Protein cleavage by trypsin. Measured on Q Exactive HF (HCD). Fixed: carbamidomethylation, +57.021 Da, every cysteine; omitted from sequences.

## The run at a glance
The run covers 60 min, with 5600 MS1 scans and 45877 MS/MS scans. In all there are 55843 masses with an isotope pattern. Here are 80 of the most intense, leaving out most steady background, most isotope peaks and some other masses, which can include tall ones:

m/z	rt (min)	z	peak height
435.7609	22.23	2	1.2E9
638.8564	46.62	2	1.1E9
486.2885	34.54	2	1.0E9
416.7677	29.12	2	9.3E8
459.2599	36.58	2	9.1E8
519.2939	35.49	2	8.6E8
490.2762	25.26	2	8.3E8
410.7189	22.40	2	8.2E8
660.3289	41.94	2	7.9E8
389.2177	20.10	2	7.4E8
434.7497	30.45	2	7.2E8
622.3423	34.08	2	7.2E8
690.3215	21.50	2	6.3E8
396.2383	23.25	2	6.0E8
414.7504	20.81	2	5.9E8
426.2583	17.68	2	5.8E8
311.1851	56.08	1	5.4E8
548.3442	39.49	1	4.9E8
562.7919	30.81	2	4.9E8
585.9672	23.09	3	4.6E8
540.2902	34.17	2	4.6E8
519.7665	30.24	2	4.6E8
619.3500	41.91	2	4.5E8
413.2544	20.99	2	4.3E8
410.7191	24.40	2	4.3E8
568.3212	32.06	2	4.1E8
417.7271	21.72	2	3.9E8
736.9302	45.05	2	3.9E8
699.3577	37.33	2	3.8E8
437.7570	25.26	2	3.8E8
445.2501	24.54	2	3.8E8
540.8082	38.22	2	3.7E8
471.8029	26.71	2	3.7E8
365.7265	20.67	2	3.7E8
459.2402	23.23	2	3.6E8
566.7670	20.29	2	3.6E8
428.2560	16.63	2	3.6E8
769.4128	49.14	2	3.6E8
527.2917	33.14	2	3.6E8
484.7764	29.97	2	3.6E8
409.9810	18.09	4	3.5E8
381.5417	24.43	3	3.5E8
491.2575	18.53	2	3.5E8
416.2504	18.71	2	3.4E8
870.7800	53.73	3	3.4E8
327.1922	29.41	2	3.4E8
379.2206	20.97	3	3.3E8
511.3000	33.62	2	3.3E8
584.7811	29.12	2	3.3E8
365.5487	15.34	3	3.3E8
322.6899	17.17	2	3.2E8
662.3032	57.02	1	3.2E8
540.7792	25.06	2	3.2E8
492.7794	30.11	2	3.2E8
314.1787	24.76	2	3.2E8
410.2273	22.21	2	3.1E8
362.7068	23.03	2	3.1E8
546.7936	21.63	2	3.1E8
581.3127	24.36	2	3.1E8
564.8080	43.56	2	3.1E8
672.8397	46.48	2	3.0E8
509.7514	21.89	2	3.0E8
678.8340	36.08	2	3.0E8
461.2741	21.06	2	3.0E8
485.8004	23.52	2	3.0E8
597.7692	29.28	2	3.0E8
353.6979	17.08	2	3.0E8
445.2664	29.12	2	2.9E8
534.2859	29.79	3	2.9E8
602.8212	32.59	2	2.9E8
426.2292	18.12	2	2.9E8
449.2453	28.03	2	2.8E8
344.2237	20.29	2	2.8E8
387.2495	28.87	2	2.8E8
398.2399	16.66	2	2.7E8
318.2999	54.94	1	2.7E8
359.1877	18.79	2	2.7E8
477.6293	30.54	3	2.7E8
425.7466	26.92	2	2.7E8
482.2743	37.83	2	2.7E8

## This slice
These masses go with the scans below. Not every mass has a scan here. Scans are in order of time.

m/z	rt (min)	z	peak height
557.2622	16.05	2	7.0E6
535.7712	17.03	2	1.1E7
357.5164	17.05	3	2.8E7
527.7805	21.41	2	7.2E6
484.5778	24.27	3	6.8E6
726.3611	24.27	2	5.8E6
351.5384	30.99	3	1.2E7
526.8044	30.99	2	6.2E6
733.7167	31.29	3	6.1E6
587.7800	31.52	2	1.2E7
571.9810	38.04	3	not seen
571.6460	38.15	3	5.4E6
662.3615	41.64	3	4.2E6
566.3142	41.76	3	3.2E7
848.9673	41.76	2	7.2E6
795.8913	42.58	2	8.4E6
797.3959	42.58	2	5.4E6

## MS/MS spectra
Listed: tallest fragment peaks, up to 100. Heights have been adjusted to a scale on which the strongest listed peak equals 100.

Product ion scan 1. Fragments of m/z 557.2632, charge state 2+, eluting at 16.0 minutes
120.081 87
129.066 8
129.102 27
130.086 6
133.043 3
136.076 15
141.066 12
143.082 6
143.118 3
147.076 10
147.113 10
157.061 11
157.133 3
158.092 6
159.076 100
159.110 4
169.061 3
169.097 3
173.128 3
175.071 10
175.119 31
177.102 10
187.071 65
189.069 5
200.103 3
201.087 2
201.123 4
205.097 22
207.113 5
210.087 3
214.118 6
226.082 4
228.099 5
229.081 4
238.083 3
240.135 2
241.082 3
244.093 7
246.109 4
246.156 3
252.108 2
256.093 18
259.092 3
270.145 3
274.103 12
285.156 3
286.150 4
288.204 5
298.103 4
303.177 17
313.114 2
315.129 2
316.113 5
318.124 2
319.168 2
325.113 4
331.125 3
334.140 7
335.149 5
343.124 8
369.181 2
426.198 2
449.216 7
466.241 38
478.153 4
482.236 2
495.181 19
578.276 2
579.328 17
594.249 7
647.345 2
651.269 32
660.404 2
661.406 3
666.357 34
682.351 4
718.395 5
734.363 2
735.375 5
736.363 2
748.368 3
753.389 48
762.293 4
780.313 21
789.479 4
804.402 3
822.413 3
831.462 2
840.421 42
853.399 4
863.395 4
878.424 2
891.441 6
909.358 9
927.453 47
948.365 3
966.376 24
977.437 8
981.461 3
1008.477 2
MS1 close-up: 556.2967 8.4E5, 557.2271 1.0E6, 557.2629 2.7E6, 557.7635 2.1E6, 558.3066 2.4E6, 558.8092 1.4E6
Candidate peptides: not identified

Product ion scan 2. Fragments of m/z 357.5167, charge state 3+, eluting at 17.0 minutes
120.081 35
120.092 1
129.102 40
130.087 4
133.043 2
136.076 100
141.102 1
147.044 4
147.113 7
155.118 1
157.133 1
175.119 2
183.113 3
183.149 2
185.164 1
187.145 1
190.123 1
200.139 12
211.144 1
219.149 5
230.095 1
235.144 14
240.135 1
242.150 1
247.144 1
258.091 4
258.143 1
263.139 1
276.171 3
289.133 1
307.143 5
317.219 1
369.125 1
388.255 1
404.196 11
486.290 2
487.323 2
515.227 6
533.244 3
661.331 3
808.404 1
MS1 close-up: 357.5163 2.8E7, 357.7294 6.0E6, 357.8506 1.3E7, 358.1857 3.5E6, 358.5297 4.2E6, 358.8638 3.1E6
Candidate peptides:
1. YVFKEPCK, probability 99%
Fragment ions: 136.076 = imm Y | 129.102 = y1-H2O | 120.081 = imm F | 235.144 = a2 | 404.196 = y3 | 147.113 = y1 | 515.227 = y4-H2O | 219.149 = internal-VF-CO | 307.143 = y2 | 258.091 = internal-PC | 130.087 = y1-NH3 | 661.331 = y5 | 276.171 = internal-FK | 133.043 = imm C(cam) | 240.135 = internal-KE-H2O | 263.139 = b2 | 230.095 = internal-PC-CO | 258.143 = internal-KE | 808.404 = y6 | 289.133 = y2-H2O | 247.144 = internal-VF

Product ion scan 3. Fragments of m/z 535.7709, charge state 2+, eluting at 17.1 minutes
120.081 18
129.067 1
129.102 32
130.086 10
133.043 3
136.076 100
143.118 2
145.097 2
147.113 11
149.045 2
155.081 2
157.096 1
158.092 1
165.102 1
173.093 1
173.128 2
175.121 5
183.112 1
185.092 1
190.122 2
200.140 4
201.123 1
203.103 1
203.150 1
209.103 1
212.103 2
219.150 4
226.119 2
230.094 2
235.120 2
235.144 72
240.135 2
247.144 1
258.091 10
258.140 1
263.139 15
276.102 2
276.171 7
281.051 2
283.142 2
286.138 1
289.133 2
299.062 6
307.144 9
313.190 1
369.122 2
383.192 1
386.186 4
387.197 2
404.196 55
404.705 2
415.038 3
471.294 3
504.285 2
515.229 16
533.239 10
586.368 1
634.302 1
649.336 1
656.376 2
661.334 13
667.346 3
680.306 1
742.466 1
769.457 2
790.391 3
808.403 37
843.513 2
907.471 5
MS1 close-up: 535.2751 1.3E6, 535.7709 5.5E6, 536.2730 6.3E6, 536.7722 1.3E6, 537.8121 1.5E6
The same neutral mass as scan 2, in a different charge state and at about the same time. Shared peaks include that scan's b2, y1, y2, y3, y5 and y6.
Candidate peptides:
1. YVFKEPCK, probability 99%
Fragment ions: 136.076 = imm Y | 235.144 = a2 | 404.196 = y3 | 808.403 = y6 | 129.102 = y1-H2O | 120.081 = imm F | 515.229 = y4-H2O | 263.139 = b2 | 661.334 = y5 | 147.113 = y1 | 533.239 = y4 | 130.086 = y1-NH3 | 258.091 = internal-PC | 307.144 = y2 | 276.171 = internal-FK | 907.471 = y7 | 386.186 = y3-H2O | 219.150 = internal-VF-CO | 667.346 = b5 | 133.043 = imm C(cam) | 790.391 = y6-H2O | 230.094 = internal-PC-CO | 289.133 = y2-H2O | 404.705 = y6(2+) | 504.285 = internal-VFKE | 649.336 = b5-H2O | 247.144 = internal-VF

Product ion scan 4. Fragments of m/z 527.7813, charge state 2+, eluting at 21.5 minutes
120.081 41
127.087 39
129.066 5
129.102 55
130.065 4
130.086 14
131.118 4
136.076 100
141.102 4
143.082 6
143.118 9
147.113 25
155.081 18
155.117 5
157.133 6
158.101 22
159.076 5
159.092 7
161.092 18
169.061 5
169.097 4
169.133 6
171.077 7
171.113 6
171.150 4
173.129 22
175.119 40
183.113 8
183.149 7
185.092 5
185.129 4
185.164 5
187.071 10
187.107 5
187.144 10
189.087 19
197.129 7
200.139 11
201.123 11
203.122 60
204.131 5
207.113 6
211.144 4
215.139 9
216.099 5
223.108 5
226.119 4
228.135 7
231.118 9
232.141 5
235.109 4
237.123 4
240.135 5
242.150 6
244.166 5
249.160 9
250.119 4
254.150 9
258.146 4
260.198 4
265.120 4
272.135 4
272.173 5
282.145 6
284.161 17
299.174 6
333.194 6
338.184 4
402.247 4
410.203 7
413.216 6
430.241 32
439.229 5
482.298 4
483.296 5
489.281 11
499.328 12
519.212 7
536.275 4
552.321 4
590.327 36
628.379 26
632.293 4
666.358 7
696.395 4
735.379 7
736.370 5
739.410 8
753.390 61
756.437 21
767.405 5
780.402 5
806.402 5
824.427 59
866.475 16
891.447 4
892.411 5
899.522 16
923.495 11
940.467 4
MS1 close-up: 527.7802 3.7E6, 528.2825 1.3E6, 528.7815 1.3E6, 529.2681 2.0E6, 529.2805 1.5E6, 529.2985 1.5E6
Candidate peptides:
1. TSIYTSLNR, probability 99%
Fragment ions: 136.076 = imm Y | 753.390 = y6 | 175.119 = y1 | 590.327 = y5 | 189.087 = b2 | 161.092 = a2 | 284.161 = b3-H2O | 866.475 = y7 | 489.281 = y4 | 735.379 = y6-H2O | 171.077 = b2-H2O | 736.370 = y6-NH3 | 402.247 = y3 | 272.135 = y2-NH3

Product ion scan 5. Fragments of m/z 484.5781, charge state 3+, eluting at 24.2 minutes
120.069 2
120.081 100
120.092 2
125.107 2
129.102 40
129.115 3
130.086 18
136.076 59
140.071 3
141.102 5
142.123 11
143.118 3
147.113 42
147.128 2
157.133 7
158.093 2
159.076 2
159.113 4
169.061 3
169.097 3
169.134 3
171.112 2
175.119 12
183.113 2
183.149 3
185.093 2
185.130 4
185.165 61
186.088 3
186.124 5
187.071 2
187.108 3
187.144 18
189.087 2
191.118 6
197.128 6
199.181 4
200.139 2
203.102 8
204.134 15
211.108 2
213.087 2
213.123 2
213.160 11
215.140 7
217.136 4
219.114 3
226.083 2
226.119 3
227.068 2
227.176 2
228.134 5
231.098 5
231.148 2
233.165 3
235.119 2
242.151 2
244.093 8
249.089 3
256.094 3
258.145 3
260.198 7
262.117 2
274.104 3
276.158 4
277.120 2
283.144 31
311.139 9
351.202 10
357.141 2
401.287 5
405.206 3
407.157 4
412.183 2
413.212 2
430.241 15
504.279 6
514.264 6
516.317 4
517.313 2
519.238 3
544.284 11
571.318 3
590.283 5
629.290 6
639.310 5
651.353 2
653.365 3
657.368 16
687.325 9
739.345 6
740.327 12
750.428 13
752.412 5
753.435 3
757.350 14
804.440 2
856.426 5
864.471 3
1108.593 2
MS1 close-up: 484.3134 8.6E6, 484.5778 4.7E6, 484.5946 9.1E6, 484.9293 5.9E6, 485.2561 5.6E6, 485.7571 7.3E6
Candidate peptides:
1. KFEVFNPANEEK, probability 99%
Fragment ions: 120.081 = imm F | 147.113 = y1 | 129.102 = y1-H2O | 130.086 = y1-NH3 | 687.325 = y6 | 203.102 = y3(2+) | 504.279 = b4 | 590.283 = y5 | 276.158 = y2 | 258.145 = y2-H2O | 519.238 = y4 | 405.206 = b3 | 412.183 = internal-PANE | 651.353 = b5
Probably co-isolated: ITEGSVNPHDILR (3+), giving 175.119 = y1 | 215.140 = b2 | 401.287 = y3 | 516.317 = y4 | 750.428 = y6 | 864.471 = y7

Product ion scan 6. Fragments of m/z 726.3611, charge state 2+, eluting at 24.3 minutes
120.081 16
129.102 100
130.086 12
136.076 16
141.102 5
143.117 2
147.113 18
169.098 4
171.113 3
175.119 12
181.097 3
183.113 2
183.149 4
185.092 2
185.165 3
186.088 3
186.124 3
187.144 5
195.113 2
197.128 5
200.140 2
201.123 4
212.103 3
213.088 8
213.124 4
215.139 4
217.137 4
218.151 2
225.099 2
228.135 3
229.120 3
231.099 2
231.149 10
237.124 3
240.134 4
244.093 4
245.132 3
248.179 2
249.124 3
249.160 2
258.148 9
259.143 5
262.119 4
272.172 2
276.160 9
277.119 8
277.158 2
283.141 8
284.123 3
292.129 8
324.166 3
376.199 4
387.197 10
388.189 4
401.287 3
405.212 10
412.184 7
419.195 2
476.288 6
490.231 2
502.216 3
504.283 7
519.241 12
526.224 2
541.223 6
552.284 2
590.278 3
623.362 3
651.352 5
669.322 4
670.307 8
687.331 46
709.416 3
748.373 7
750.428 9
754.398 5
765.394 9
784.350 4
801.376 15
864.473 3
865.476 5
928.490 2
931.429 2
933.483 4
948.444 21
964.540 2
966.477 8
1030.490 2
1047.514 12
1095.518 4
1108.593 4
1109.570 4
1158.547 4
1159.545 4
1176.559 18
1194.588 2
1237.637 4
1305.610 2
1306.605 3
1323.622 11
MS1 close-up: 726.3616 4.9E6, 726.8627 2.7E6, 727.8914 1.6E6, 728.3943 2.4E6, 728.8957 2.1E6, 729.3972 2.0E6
The same neutral mass as scan 5, at another charge and at about the same time. Shared peaks include that scan's b3, b4, b5, y1, y4, y5 and y6.
Candidate peptides:
1. KFEVFNPANEEK, probability 99%
Fragment ions: 129.102 = y1-H2O | 687.331 = y6 | 948.444 = y8 | 147.113 = y1 | 1176.559 = b10 | 120.081 = imm F | 801.376 = y7 | 130.086 = y1-NH3 | 519.241 = y4 | 1323.622 = y11 | 405.212 = b3 | 258.148 = y2-H2O | 765.394 = b6 | 277.119 = internal-FE | 283.141 = internal-NPA | 670.307 = y6-NH3 | 748.373 = b6-NH3 | 504.283 = b4 | 412.184 = internal-PANE | 541.223 = internal-PANEE | 476.288 = a4 | 651.352 = b5 | 141.102 = internal-PA-CO | 259.143 = b2-NH3 | 244.093 = internal-NE | 201.123 = internal-EV-CO | 388.189 = b3-NH3 | 784.350 = y7-NH3 | 669.322 = y6-H2O | 169.098 = internal-PA | 1158.547 = b10-H2O | 1159.545 = b10-NH3 | 933.483 = b8 | 262.119 = internal-FN | 502.216 = y4-NH3 | 590.278 = y5 | 186.088 = internal-AN | 249.124 = internal-FE-CO | 212.103 = internal-NP | 229.120 = internal-EV | 1306.605 = y11-NH3 | 248.179 = a2 | 1305.610 = b11 | 490.231 = internal-EVFN | 1030.490 = b9-NH3

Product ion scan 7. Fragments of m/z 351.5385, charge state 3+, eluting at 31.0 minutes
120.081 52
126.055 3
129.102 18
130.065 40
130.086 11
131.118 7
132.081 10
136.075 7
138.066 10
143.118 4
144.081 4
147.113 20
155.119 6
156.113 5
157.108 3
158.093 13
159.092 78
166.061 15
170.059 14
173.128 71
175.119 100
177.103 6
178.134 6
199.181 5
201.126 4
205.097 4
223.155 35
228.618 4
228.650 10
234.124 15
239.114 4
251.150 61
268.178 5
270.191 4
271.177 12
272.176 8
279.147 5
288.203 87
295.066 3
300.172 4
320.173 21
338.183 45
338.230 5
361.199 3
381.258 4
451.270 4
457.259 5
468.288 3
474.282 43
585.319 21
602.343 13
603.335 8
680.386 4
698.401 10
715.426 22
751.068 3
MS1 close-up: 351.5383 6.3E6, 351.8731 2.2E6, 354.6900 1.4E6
Candidate peptides:
1. SLHLQWLR, probability 99%
Fragment ions: 175.119 = y1 | 288.203 = y2 | 159.092 = imm W | 173.128 = a2 | 251.150 = internal-LH | 338.183 = b3 | 474.282 = y3 | 223.155 = internal-LH-CO | 715.426 = y5 | 585.319 = y4-NH3 | 320.173 = b3-H2O | 602.343 = y4 | 158.093 = y1-NH3 | 271.177 = y2-NH3 | 698.401 = y5-NH3 | 272.176 = internal-WL-CO | 457.259 = y3-NH3 | 451.270 = b4 | 201.126 = b2 | 300.172 = internal-WL | 270.191 = y2-H2O | 157.108 = y1-H2O

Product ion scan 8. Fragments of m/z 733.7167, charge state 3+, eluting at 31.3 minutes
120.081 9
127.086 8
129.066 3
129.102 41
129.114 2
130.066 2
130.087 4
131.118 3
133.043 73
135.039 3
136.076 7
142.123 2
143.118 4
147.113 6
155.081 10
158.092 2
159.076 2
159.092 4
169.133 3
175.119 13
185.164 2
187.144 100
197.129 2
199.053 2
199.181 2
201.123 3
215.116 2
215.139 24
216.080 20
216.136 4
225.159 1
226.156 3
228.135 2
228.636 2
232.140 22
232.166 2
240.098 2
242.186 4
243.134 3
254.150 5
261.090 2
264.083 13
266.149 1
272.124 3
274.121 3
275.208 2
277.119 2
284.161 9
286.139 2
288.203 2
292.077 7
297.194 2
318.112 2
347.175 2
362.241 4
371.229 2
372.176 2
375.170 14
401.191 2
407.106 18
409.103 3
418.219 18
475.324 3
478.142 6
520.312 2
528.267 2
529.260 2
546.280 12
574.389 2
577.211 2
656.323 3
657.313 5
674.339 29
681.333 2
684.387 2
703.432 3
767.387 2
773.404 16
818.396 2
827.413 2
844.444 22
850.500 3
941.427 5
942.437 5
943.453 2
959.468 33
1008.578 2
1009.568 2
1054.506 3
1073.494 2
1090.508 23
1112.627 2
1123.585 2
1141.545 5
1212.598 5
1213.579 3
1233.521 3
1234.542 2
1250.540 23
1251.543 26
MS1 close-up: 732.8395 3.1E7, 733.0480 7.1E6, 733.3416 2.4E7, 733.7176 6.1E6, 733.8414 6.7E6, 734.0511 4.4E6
Candidate peptides:
1. LKELEAMEEDGTFEVLSKK picked at isotope +3, probability 90%
Fragment ions: 129.102 = y1-H2O | 120.081 = imm F | 147.113 = y1 | 362.241 = y3 | 130.087 = y1-NH3 | 242.186 = b2 | 475.324 = y4 | 850.500 = y7 | 703.432 = y6 | 371.229 = b3 | 275.208 = y2 | 1008.578 = y9 | 574.389 = y5 | 684.387 = b6 | 1123.585 = y10 | 225.159 = b2-NH3

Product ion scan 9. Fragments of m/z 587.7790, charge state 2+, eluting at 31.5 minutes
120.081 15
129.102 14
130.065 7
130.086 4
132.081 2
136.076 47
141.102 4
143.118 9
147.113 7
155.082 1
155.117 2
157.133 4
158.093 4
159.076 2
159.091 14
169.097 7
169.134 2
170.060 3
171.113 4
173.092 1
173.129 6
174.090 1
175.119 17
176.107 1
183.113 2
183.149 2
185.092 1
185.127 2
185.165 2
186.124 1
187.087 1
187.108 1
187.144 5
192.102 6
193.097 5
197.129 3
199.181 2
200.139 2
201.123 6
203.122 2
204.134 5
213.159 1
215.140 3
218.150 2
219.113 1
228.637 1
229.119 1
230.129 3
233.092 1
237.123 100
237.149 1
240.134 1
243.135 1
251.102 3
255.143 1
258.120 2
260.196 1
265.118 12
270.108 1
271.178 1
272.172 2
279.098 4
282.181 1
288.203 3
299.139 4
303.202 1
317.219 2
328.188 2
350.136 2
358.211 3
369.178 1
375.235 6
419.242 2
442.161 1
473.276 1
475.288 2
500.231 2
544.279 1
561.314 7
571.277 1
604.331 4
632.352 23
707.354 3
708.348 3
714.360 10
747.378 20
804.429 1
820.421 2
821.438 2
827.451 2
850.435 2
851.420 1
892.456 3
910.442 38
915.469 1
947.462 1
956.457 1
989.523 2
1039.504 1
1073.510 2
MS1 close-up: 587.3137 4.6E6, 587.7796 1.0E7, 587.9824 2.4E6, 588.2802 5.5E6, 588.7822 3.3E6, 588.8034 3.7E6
Candidate peptides:
1. TYYDAWSLR, probability 99%
Fragment ions: 237.123 = a2 | 136.076 = imm Y | 910.442 = y7 | 632.352 = y5 | 747.378 = y6 | 175.119 = y1 | 159.091 = imm W | 265.118 = b2 | 561.314 = y4 | 375.235 = y3 | 201.123 = internal-SL | 173.129 = internal-SL-CO | 158.093 = y1-NH3 | 279.098 = internal-YD | 288.203 = y2 | 251.102 = internal-YD-CO | 358.211 = y3-NH3 | 1073.510 = y8 | 350.136 = internal-YDA | 183.113 = internal-SL-H2O | 271.178 = y2-NH3 | 442.161 = internal-YYD

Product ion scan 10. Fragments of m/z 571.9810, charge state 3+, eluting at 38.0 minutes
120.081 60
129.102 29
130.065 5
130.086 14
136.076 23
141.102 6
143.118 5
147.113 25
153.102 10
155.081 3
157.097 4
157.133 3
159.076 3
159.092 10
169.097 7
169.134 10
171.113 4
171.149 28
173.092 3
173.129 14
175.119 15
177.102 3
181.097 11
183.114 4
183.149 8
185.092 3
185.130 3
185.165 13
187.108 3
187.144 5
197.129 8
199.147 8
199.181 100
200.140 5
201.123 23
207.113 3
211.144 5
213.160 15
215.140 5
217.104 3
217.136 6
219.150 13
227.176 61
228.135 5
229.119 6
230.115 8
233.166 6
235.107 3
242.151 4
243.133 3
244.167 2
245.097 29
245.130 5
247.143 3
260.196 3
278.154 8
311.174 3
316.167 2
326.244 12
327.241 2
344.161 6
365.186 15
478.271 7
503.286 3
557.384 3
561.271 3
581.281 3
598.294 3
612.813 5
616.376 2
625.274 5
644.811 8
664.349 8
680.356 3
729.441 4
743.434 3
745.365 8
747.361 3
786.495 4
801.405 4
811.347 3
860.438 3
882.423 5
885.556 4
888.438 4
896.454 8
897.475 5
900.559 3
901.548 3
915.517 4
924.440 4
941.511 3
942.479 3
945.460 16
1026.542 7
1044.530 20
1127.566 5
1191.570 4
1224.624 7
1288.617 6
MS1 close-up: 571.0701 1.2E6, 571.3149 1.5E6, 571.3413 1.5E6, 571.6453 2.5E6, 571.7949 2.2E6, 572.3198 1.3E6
Candidate peptides:
1. LLVVPM[Oxidation]VGSHWLSMK picked at isotope +1, probability 99%
Fragment ions: 199.181 = a2 | 227.176 = b2 | 129.102 = y1-H2O | 147.113 = y1 | 1044.530 = y9 | 945.460 = y8 | 365.186 = y3 | 130.086 = y1-NH3 | 326.244 = b3 | 159.092 = imm W | 644.811 = y11(2+) | 664.349 = y5 | 278.154 = y2 | 1224.624 = y11-CH4SO | 478.271 = y4 | 1288.617 = y11 | 344.161 = internal-VPM[Oxidation] | 612.813 = y11-CH4SO(2+) | 1127.566 = y10-CH4SO | 625.274 = internal-PM[Oxidation]VGSH | 1191.570 = y10 | 801.405 = y6 | 888.438 = y7

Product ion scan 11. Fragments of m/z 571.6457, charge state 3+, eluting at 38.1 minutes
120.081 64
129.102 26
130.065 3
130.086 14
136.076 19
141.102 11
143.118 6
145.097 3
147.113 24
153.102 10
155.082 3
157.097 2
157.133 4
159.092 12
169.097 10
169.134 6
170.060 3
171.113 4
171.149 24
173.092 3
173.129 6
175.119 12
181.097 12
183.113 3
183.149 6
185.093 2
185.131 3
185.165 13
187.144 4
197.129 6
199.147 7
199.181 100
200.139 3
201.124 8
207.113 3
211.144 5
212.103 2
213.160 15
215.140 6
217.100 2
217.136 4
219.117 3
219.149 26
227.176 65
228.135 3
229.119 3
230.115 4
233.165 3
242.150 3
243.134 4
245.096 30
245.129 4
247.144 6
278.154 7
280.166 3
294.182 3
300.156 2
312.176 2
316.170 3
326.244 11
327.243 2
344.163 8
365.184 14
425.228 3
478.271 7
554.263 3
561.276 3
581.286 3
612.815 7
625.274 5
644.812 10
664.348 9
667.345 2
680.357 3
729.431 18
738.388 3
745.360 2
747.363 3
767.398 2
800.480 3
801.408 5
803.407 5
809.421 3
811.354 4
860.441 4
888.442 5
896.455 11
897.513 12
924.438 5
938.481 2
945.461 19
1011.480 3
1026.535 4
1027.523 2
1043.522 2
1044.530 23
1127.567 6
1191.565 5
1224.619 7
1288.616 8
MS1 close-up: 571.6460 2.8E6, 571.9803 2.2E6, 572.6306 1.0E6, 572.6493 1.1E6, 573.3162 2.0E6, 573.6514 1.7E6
Candidate peptides:
1. LLVVPM[Oxidation]VGSHWLSMK, probability 99%
Fragment ions: 199.181 = a2 | 227.176 = b2 | 129.102 = y1-H2O | 147.113 = y1 | 1044.530 = y9 | 945.461 = y8 | 130.086 = y1-NH3 | 365.184 = y3 | 159.092 = imm W | 326.244 = b3 | 644.812 = y11(2+) | 664.348 = y5 | 1288.616 = y11 | 344.163 = internal-VPM[Oxidation] | 1224.619 = y11-CH4SO | 278.154 = y2 | 612.815 = y11-CH4SO(2+) | 478.271 = y4 | 1127.567 = y10-CH4SO | 801.408 = y6 | 1191.565 = y10 | 625.274 = internal-PM[Oxidation]VGSH | 888.442 = y7

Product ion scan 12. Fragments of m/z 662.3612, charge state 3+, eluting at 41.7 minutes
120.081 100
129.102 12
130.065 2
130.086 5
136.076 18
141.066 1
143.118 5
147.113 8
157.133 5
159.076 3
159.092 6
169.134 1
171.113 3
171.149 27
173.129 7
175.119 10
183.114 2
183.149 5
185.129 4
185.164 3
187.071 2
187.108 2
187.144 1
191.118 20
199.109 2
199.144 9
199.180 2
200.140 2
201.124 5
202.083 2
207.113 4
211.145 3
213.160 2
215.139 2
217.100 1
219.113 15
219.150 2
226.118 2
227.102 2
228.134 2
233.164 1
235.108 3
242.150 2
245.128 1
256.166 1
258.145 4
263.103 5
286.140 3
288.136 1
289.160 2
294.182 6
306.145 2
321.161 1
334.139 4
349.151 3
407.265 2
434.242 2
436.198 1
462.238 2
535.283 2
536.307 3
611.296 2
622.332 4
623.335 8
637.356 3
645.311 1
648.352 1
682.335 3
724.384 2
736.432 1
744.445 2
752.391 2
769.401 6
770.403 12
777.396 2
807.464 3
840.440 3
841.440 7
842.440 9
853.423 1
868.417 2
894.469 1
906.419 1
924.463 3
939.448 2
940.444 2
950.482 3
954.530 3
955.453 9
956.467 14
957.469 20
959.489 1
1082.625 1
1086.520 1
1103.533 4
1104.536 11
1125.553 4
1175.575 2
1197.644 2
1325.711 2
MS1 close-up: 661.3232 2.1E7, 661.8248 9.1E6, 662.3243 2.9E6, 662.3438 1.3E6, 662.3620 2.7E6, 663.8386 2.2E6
Candidate peptides:
1. VVFSNLQDKFAVTELFK, probability 99%
Fragment ions: 120.081 = imm F | 171.149 = a2 | 129.102 = y1-H2O | 199.144 = b2 | 147.113 = y1 | 294.182 = y2 | 130.086 = y1-NH3 | 954.530 = y8 | 536.307 = y4 | 637.356 = y5 | 349.151 = internal-FSN | 807.464 = y7 | 1197.644 = y10 | 407.265 = y3 | 1325.711 = y11 | 462.238 = internal-FSNL | 1082.625 = y9 | 736.432 = y6
Probably co-isolated: SLGLSWFQTMR (2+), giving 175.119 = y1 | 201.124 = b2 | 258.145 = b3 | 682.335 = y5 | 868.417 = y6 | 955.453 = y7 | 1125.553 = y9

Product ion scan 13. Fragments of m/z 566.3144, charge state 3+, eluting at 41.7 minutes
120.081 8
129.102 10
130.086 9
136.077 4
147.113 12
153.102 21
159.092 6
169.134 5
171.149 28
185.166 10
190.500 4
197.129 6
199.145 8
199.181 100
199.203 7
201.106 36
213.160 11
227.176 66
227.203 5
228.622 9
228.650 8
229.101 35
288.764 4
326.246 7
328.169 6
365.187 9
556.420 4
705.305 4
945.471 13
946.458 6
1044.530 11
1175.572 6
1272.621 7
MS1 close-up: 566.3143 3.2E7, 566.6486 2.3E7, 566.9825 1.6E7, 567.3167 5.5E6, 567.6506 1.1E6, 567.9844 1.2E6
Compared with scan 11, the neutral mass is about 15.99 Da lighter. Shared peaks include scan 11's b2, b3, y1, y3, y8 and y9. Shifted by that mass: that scan's y10 to 1175.572, y11 to 1272.621.
Candidate peptides:
1. LLVVPMVGSHWLSMK, probability 99%
Fragment ions: 199.181 = a2 | 227.176 = b2 | 201.106 = internal-PM-CO | 229.101 = internal-PM | 171.149 = internal-VV-CO | 945.471 = y8 | 147.113 = y1 | 213.160 = internal-LV | 1044.530 = y9 | 185.166 = internal-LV-CO | 129.102 = y1-H2O | 365.187 = y3 | 130.086 = y1-NH3 | 199.145 = internal-VV | 1272.621 = y11 | 326.246 = b3 | 328.169 = internal-VPM | 159.092 = imm W | 197.129 = internal-VP | 1175.572 = y10 | 169.134 = internal-VP-CO

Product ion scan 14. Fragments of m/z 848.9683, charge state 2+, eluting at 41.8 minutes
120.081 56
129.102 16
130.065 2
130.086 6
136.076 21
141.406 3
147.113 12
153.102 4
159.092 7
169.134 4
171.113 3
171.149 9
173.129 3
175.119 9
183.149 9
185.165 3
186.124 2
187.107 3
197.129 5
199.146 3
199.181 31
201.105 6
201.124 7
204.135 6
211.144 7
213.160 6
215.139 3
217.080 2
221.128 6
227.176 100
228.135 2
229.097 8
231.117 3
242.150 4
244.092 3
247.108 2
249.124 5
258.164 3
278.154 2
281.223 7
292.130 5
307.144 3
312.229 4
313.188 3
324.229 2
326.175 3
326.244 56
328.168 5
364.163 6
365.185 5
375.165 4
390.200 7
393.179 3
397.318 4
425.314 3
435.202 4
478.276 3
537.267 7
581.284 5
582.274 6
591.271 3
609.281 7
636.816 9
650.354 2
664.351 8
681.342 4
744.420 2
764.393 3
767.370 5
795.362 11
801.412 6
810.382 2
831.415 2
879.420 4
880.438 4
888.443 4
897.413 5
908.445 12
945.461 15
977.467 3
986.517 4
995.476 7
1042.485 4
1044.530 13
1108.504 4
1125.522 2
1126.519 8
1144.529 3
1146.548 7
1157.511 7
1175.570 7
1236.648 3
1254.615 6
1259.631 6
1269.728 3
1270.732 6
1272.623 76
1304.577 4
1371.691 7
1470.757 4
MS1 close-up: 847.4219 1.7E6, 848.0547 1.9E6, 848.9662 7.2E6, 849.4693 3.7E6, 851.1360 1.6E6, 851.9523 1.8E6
Same neutral mass as scan 13, at another charge and at about the same time. The peaks in common include that scan's b2, b3, y1, y3, y8, y9, y10 and y11.
Candidate peptides:
1. LLVVPMVGSHWLSMK, probability 99%
Fragment ions: 227.176 = b2 | 1272.623 = y11 | 326.244 = b3 | 199.181 = a2 | 129.102 = y1-H2O | 945.461 = y8 | 1044.530 = y9 | 147.113 = y1 | 171.149 = internal-VV-CO | 636.816 = y11(2+) | 664.351 = y5 | 1175.570 = y10 | 1371.691 = y12 | 609.281 = internal-PMVGSH | 159.092 = imm W | 201.124 = internal-LS | 213.160 = internal-LV | 130.086 = y1-NH3 | 1254.615 = y11-H2O | 801.412 = y6 | 365.185 = y3 | 197.129 = internal-VP | 328.168 = internal-VPM | 397.318 = a4 | 888.443 = y7 | 312.229 = internal-LVV | 1470.757 = y13 | 169.134 = internal-VP-CO | 185.165 = internal-LV-CO | 199.146 = internal-VV | 425.314 = b4 | 173.129 = internal-LS-CO | 231.117 = internal-MV | 278.154 = y2
Probably co-isolated: SGFTFDYDNLFGEGK (2+), giving 204.135 = y2 | 292.130 = b3 | 390.200 = y4 | 393.179 = b4 | 537.267 = y5 | 650.354 = y6 | 764.393 = y7 | 879.420 = y8 | 1042.485 = y9 | 1157.511 = y10 | 1304.577 = y11

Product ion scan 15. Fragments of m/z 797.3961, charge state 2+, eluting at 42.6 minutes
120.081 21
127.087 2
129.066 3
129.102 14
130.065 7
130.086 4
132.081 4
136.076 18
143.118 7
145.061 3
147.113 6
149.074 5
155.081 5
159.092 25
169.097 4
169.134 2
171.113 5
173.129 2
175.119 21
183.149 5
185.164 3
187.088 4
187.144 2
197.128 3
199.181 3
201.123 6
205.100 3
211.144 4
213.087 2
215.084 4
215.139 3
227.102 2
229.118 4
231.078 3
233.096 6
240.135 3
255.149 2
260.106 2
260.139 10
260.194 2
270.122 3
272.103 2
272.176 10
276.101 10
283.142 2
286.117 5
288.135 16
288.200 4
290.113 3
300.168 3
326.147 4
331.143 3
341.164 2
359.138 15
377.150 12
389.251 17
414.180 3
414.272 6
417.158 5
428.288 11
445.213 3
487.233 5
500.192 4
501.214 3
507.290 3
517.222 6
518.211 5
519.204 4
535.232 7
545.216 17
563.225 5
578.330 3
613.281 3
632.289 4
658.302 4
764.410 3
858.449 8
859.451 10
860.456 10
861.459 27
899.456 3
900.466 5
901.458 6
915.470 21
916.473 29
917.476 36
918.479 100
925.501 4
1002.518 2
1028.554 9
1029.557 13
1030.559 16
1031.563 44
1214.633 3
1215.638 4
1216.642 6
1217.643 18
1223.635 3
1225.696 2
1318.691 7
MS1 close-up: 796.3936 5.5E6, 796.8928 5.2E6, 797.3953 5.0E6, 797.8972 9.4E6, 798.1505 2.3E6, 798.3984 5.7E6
Candidate peptides:
1. SGMTWIGPWADTIR picked at isotope +3, probability 90%
2. AGM[Oxidation]TWIGPWADTIR picked at isotope +3, probability 10%
Fragment ions under the best match: 918.479 = y8 13C3 | 1031.563 = y9 13C3 | 917.476 = y8 13C2 | 916.473 = y8 13C | 861.459 = y7 13C3 | 159.092 = imm W | 175.119 = y1 | 915.470 = y8 | 1217.643 = y10 13C3 | 389.251 = y3 | 545.216 = b5-H2O | 1030.559 = y9 13C2 | 359.138 = b4-H2O | 1029.557 = y9 13C | 377.150 = b4 | 860.456 = y7 13C2 | 276.101 = b3 | 859.451 = y7 13C | 1028.554 = y9 | 858.449 = y7 | 535.232 = a5 | 1216.642 = y10 13C2 | 563.225 = b5 | 1215.638 = y10 13C | 658.302 = b6-H2O | 288.200 = y2 | 1214.633 = y10 | 145.061 = b2 | 341.164 = internal-GPW

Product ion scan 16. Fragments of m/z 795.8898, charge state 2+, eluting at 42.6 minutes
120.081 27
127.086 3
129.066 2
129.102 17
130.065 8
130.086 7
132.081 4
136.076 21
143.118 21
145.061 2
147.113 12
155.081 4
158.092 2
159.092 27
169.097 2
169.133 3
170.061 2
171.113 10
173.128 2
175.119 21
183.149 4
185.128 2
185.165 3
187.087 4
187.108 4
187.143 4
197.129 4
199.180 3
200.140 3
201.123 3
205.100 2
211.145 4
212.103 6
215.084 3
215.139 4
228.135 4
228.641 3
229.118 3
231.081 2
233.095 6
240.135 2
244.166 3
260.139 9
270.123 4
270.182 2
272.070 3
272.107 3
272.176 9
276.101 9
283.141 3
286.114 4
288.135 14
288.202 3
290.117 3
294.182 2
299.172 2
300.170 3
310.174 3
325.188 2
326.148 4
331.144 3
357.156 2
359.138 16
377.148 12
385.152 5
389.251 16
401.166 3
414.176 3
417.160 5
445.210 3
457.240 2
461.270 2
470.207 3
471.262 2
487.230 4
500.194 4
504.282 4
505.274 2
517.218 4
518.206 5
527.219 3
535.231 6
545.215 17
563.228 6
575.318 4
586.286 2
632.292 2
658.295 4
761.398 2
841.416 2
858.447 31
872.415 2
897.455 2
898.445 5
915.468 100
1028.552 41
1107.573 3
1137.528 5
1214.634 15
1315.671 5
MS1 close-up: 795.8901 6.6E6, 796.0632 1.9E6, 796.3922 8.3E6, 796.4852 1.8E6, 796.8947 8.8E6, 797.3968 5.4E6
Candidate peptides:
1. AGM[Oxidation]TWIGPWADTIR, probability 65%
2. SGMTWIGPWADTIR, probability 25%
Fragment ions under the best match: 915.468 = y8 | 1028.552 = y9 | 858.447 = y7 | 159.092 = imm W | 143.118 = internal-IG-CO | 175.119 = y1 | 545.215 = b5-H2O | 389.251 = y3 | 359.138 = b4-H2O | 1214.634 = y10 | 288.135 = internal-TW | 377.148 = b4 | 171.113 = internal-IG | 260.139 = internal-TW-CO | 272.176 = internal-WI-CO | 276.101 = b3 | 535.231 = a5 | 212.103 = b3-CH4SO | 563.228 = b5 | 1315.671 = y11 | 898.445 = y8-NH3 | 215.139 = internal-TI | 504.282 = y4 | 155.081 = internal-GP | 575.318 = y5 | 197.129 = internal-TI-H2O | 270.123 = internal-TW-H2O | 658.295 = b6-H2O | 187.143 = internal-TI-CO | 288.202 = y2 | 300.170 = internal-WI | 127.086 = internal-GP-CO | 470.207 = internal-PWAD | 897.455 = y8-H2O | 761.398 = y6 | 158.092 = y1-NH3 | 841.416 = y7-NH3 | 129.066 = b2

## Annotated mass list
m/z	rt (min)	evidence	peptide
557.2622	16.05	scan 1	not assigned
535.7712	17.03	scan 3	YVFKEPCK
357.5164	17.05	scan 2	YVFKEPCK
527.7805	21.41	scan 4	TSIYTSLNR
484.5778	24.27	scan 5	KFEVFNPANEEK
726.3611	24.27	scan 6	KFEVFNPANEEK
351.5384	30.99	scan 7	SLHLQWLR
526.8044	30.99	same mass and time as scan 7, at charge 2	SLHLQWLR
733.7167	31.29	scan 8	LKELEAMEEDGTFEVLSKK picked at isotope +3
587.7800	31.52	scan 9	TYYDAWSLR
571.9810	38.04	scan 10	LLVVPM[Oxidation]VGSHWLSMK picked at isotope +1
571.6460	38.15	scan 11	LLVVPM[Oxidation]VGSHWLSMK
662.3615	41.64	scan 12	VVFSNLQDKFAVTELFK
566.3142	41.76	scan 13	LLVVPMVGSHWLSMK
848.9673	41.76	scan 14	LLVVPMVGSHWLSMK
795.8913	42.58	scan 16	AGM[Oxidation]TWIGPWADTIR (uncertain)
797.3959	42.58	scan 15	SGMTWIGPWADTIR picked at isotope +3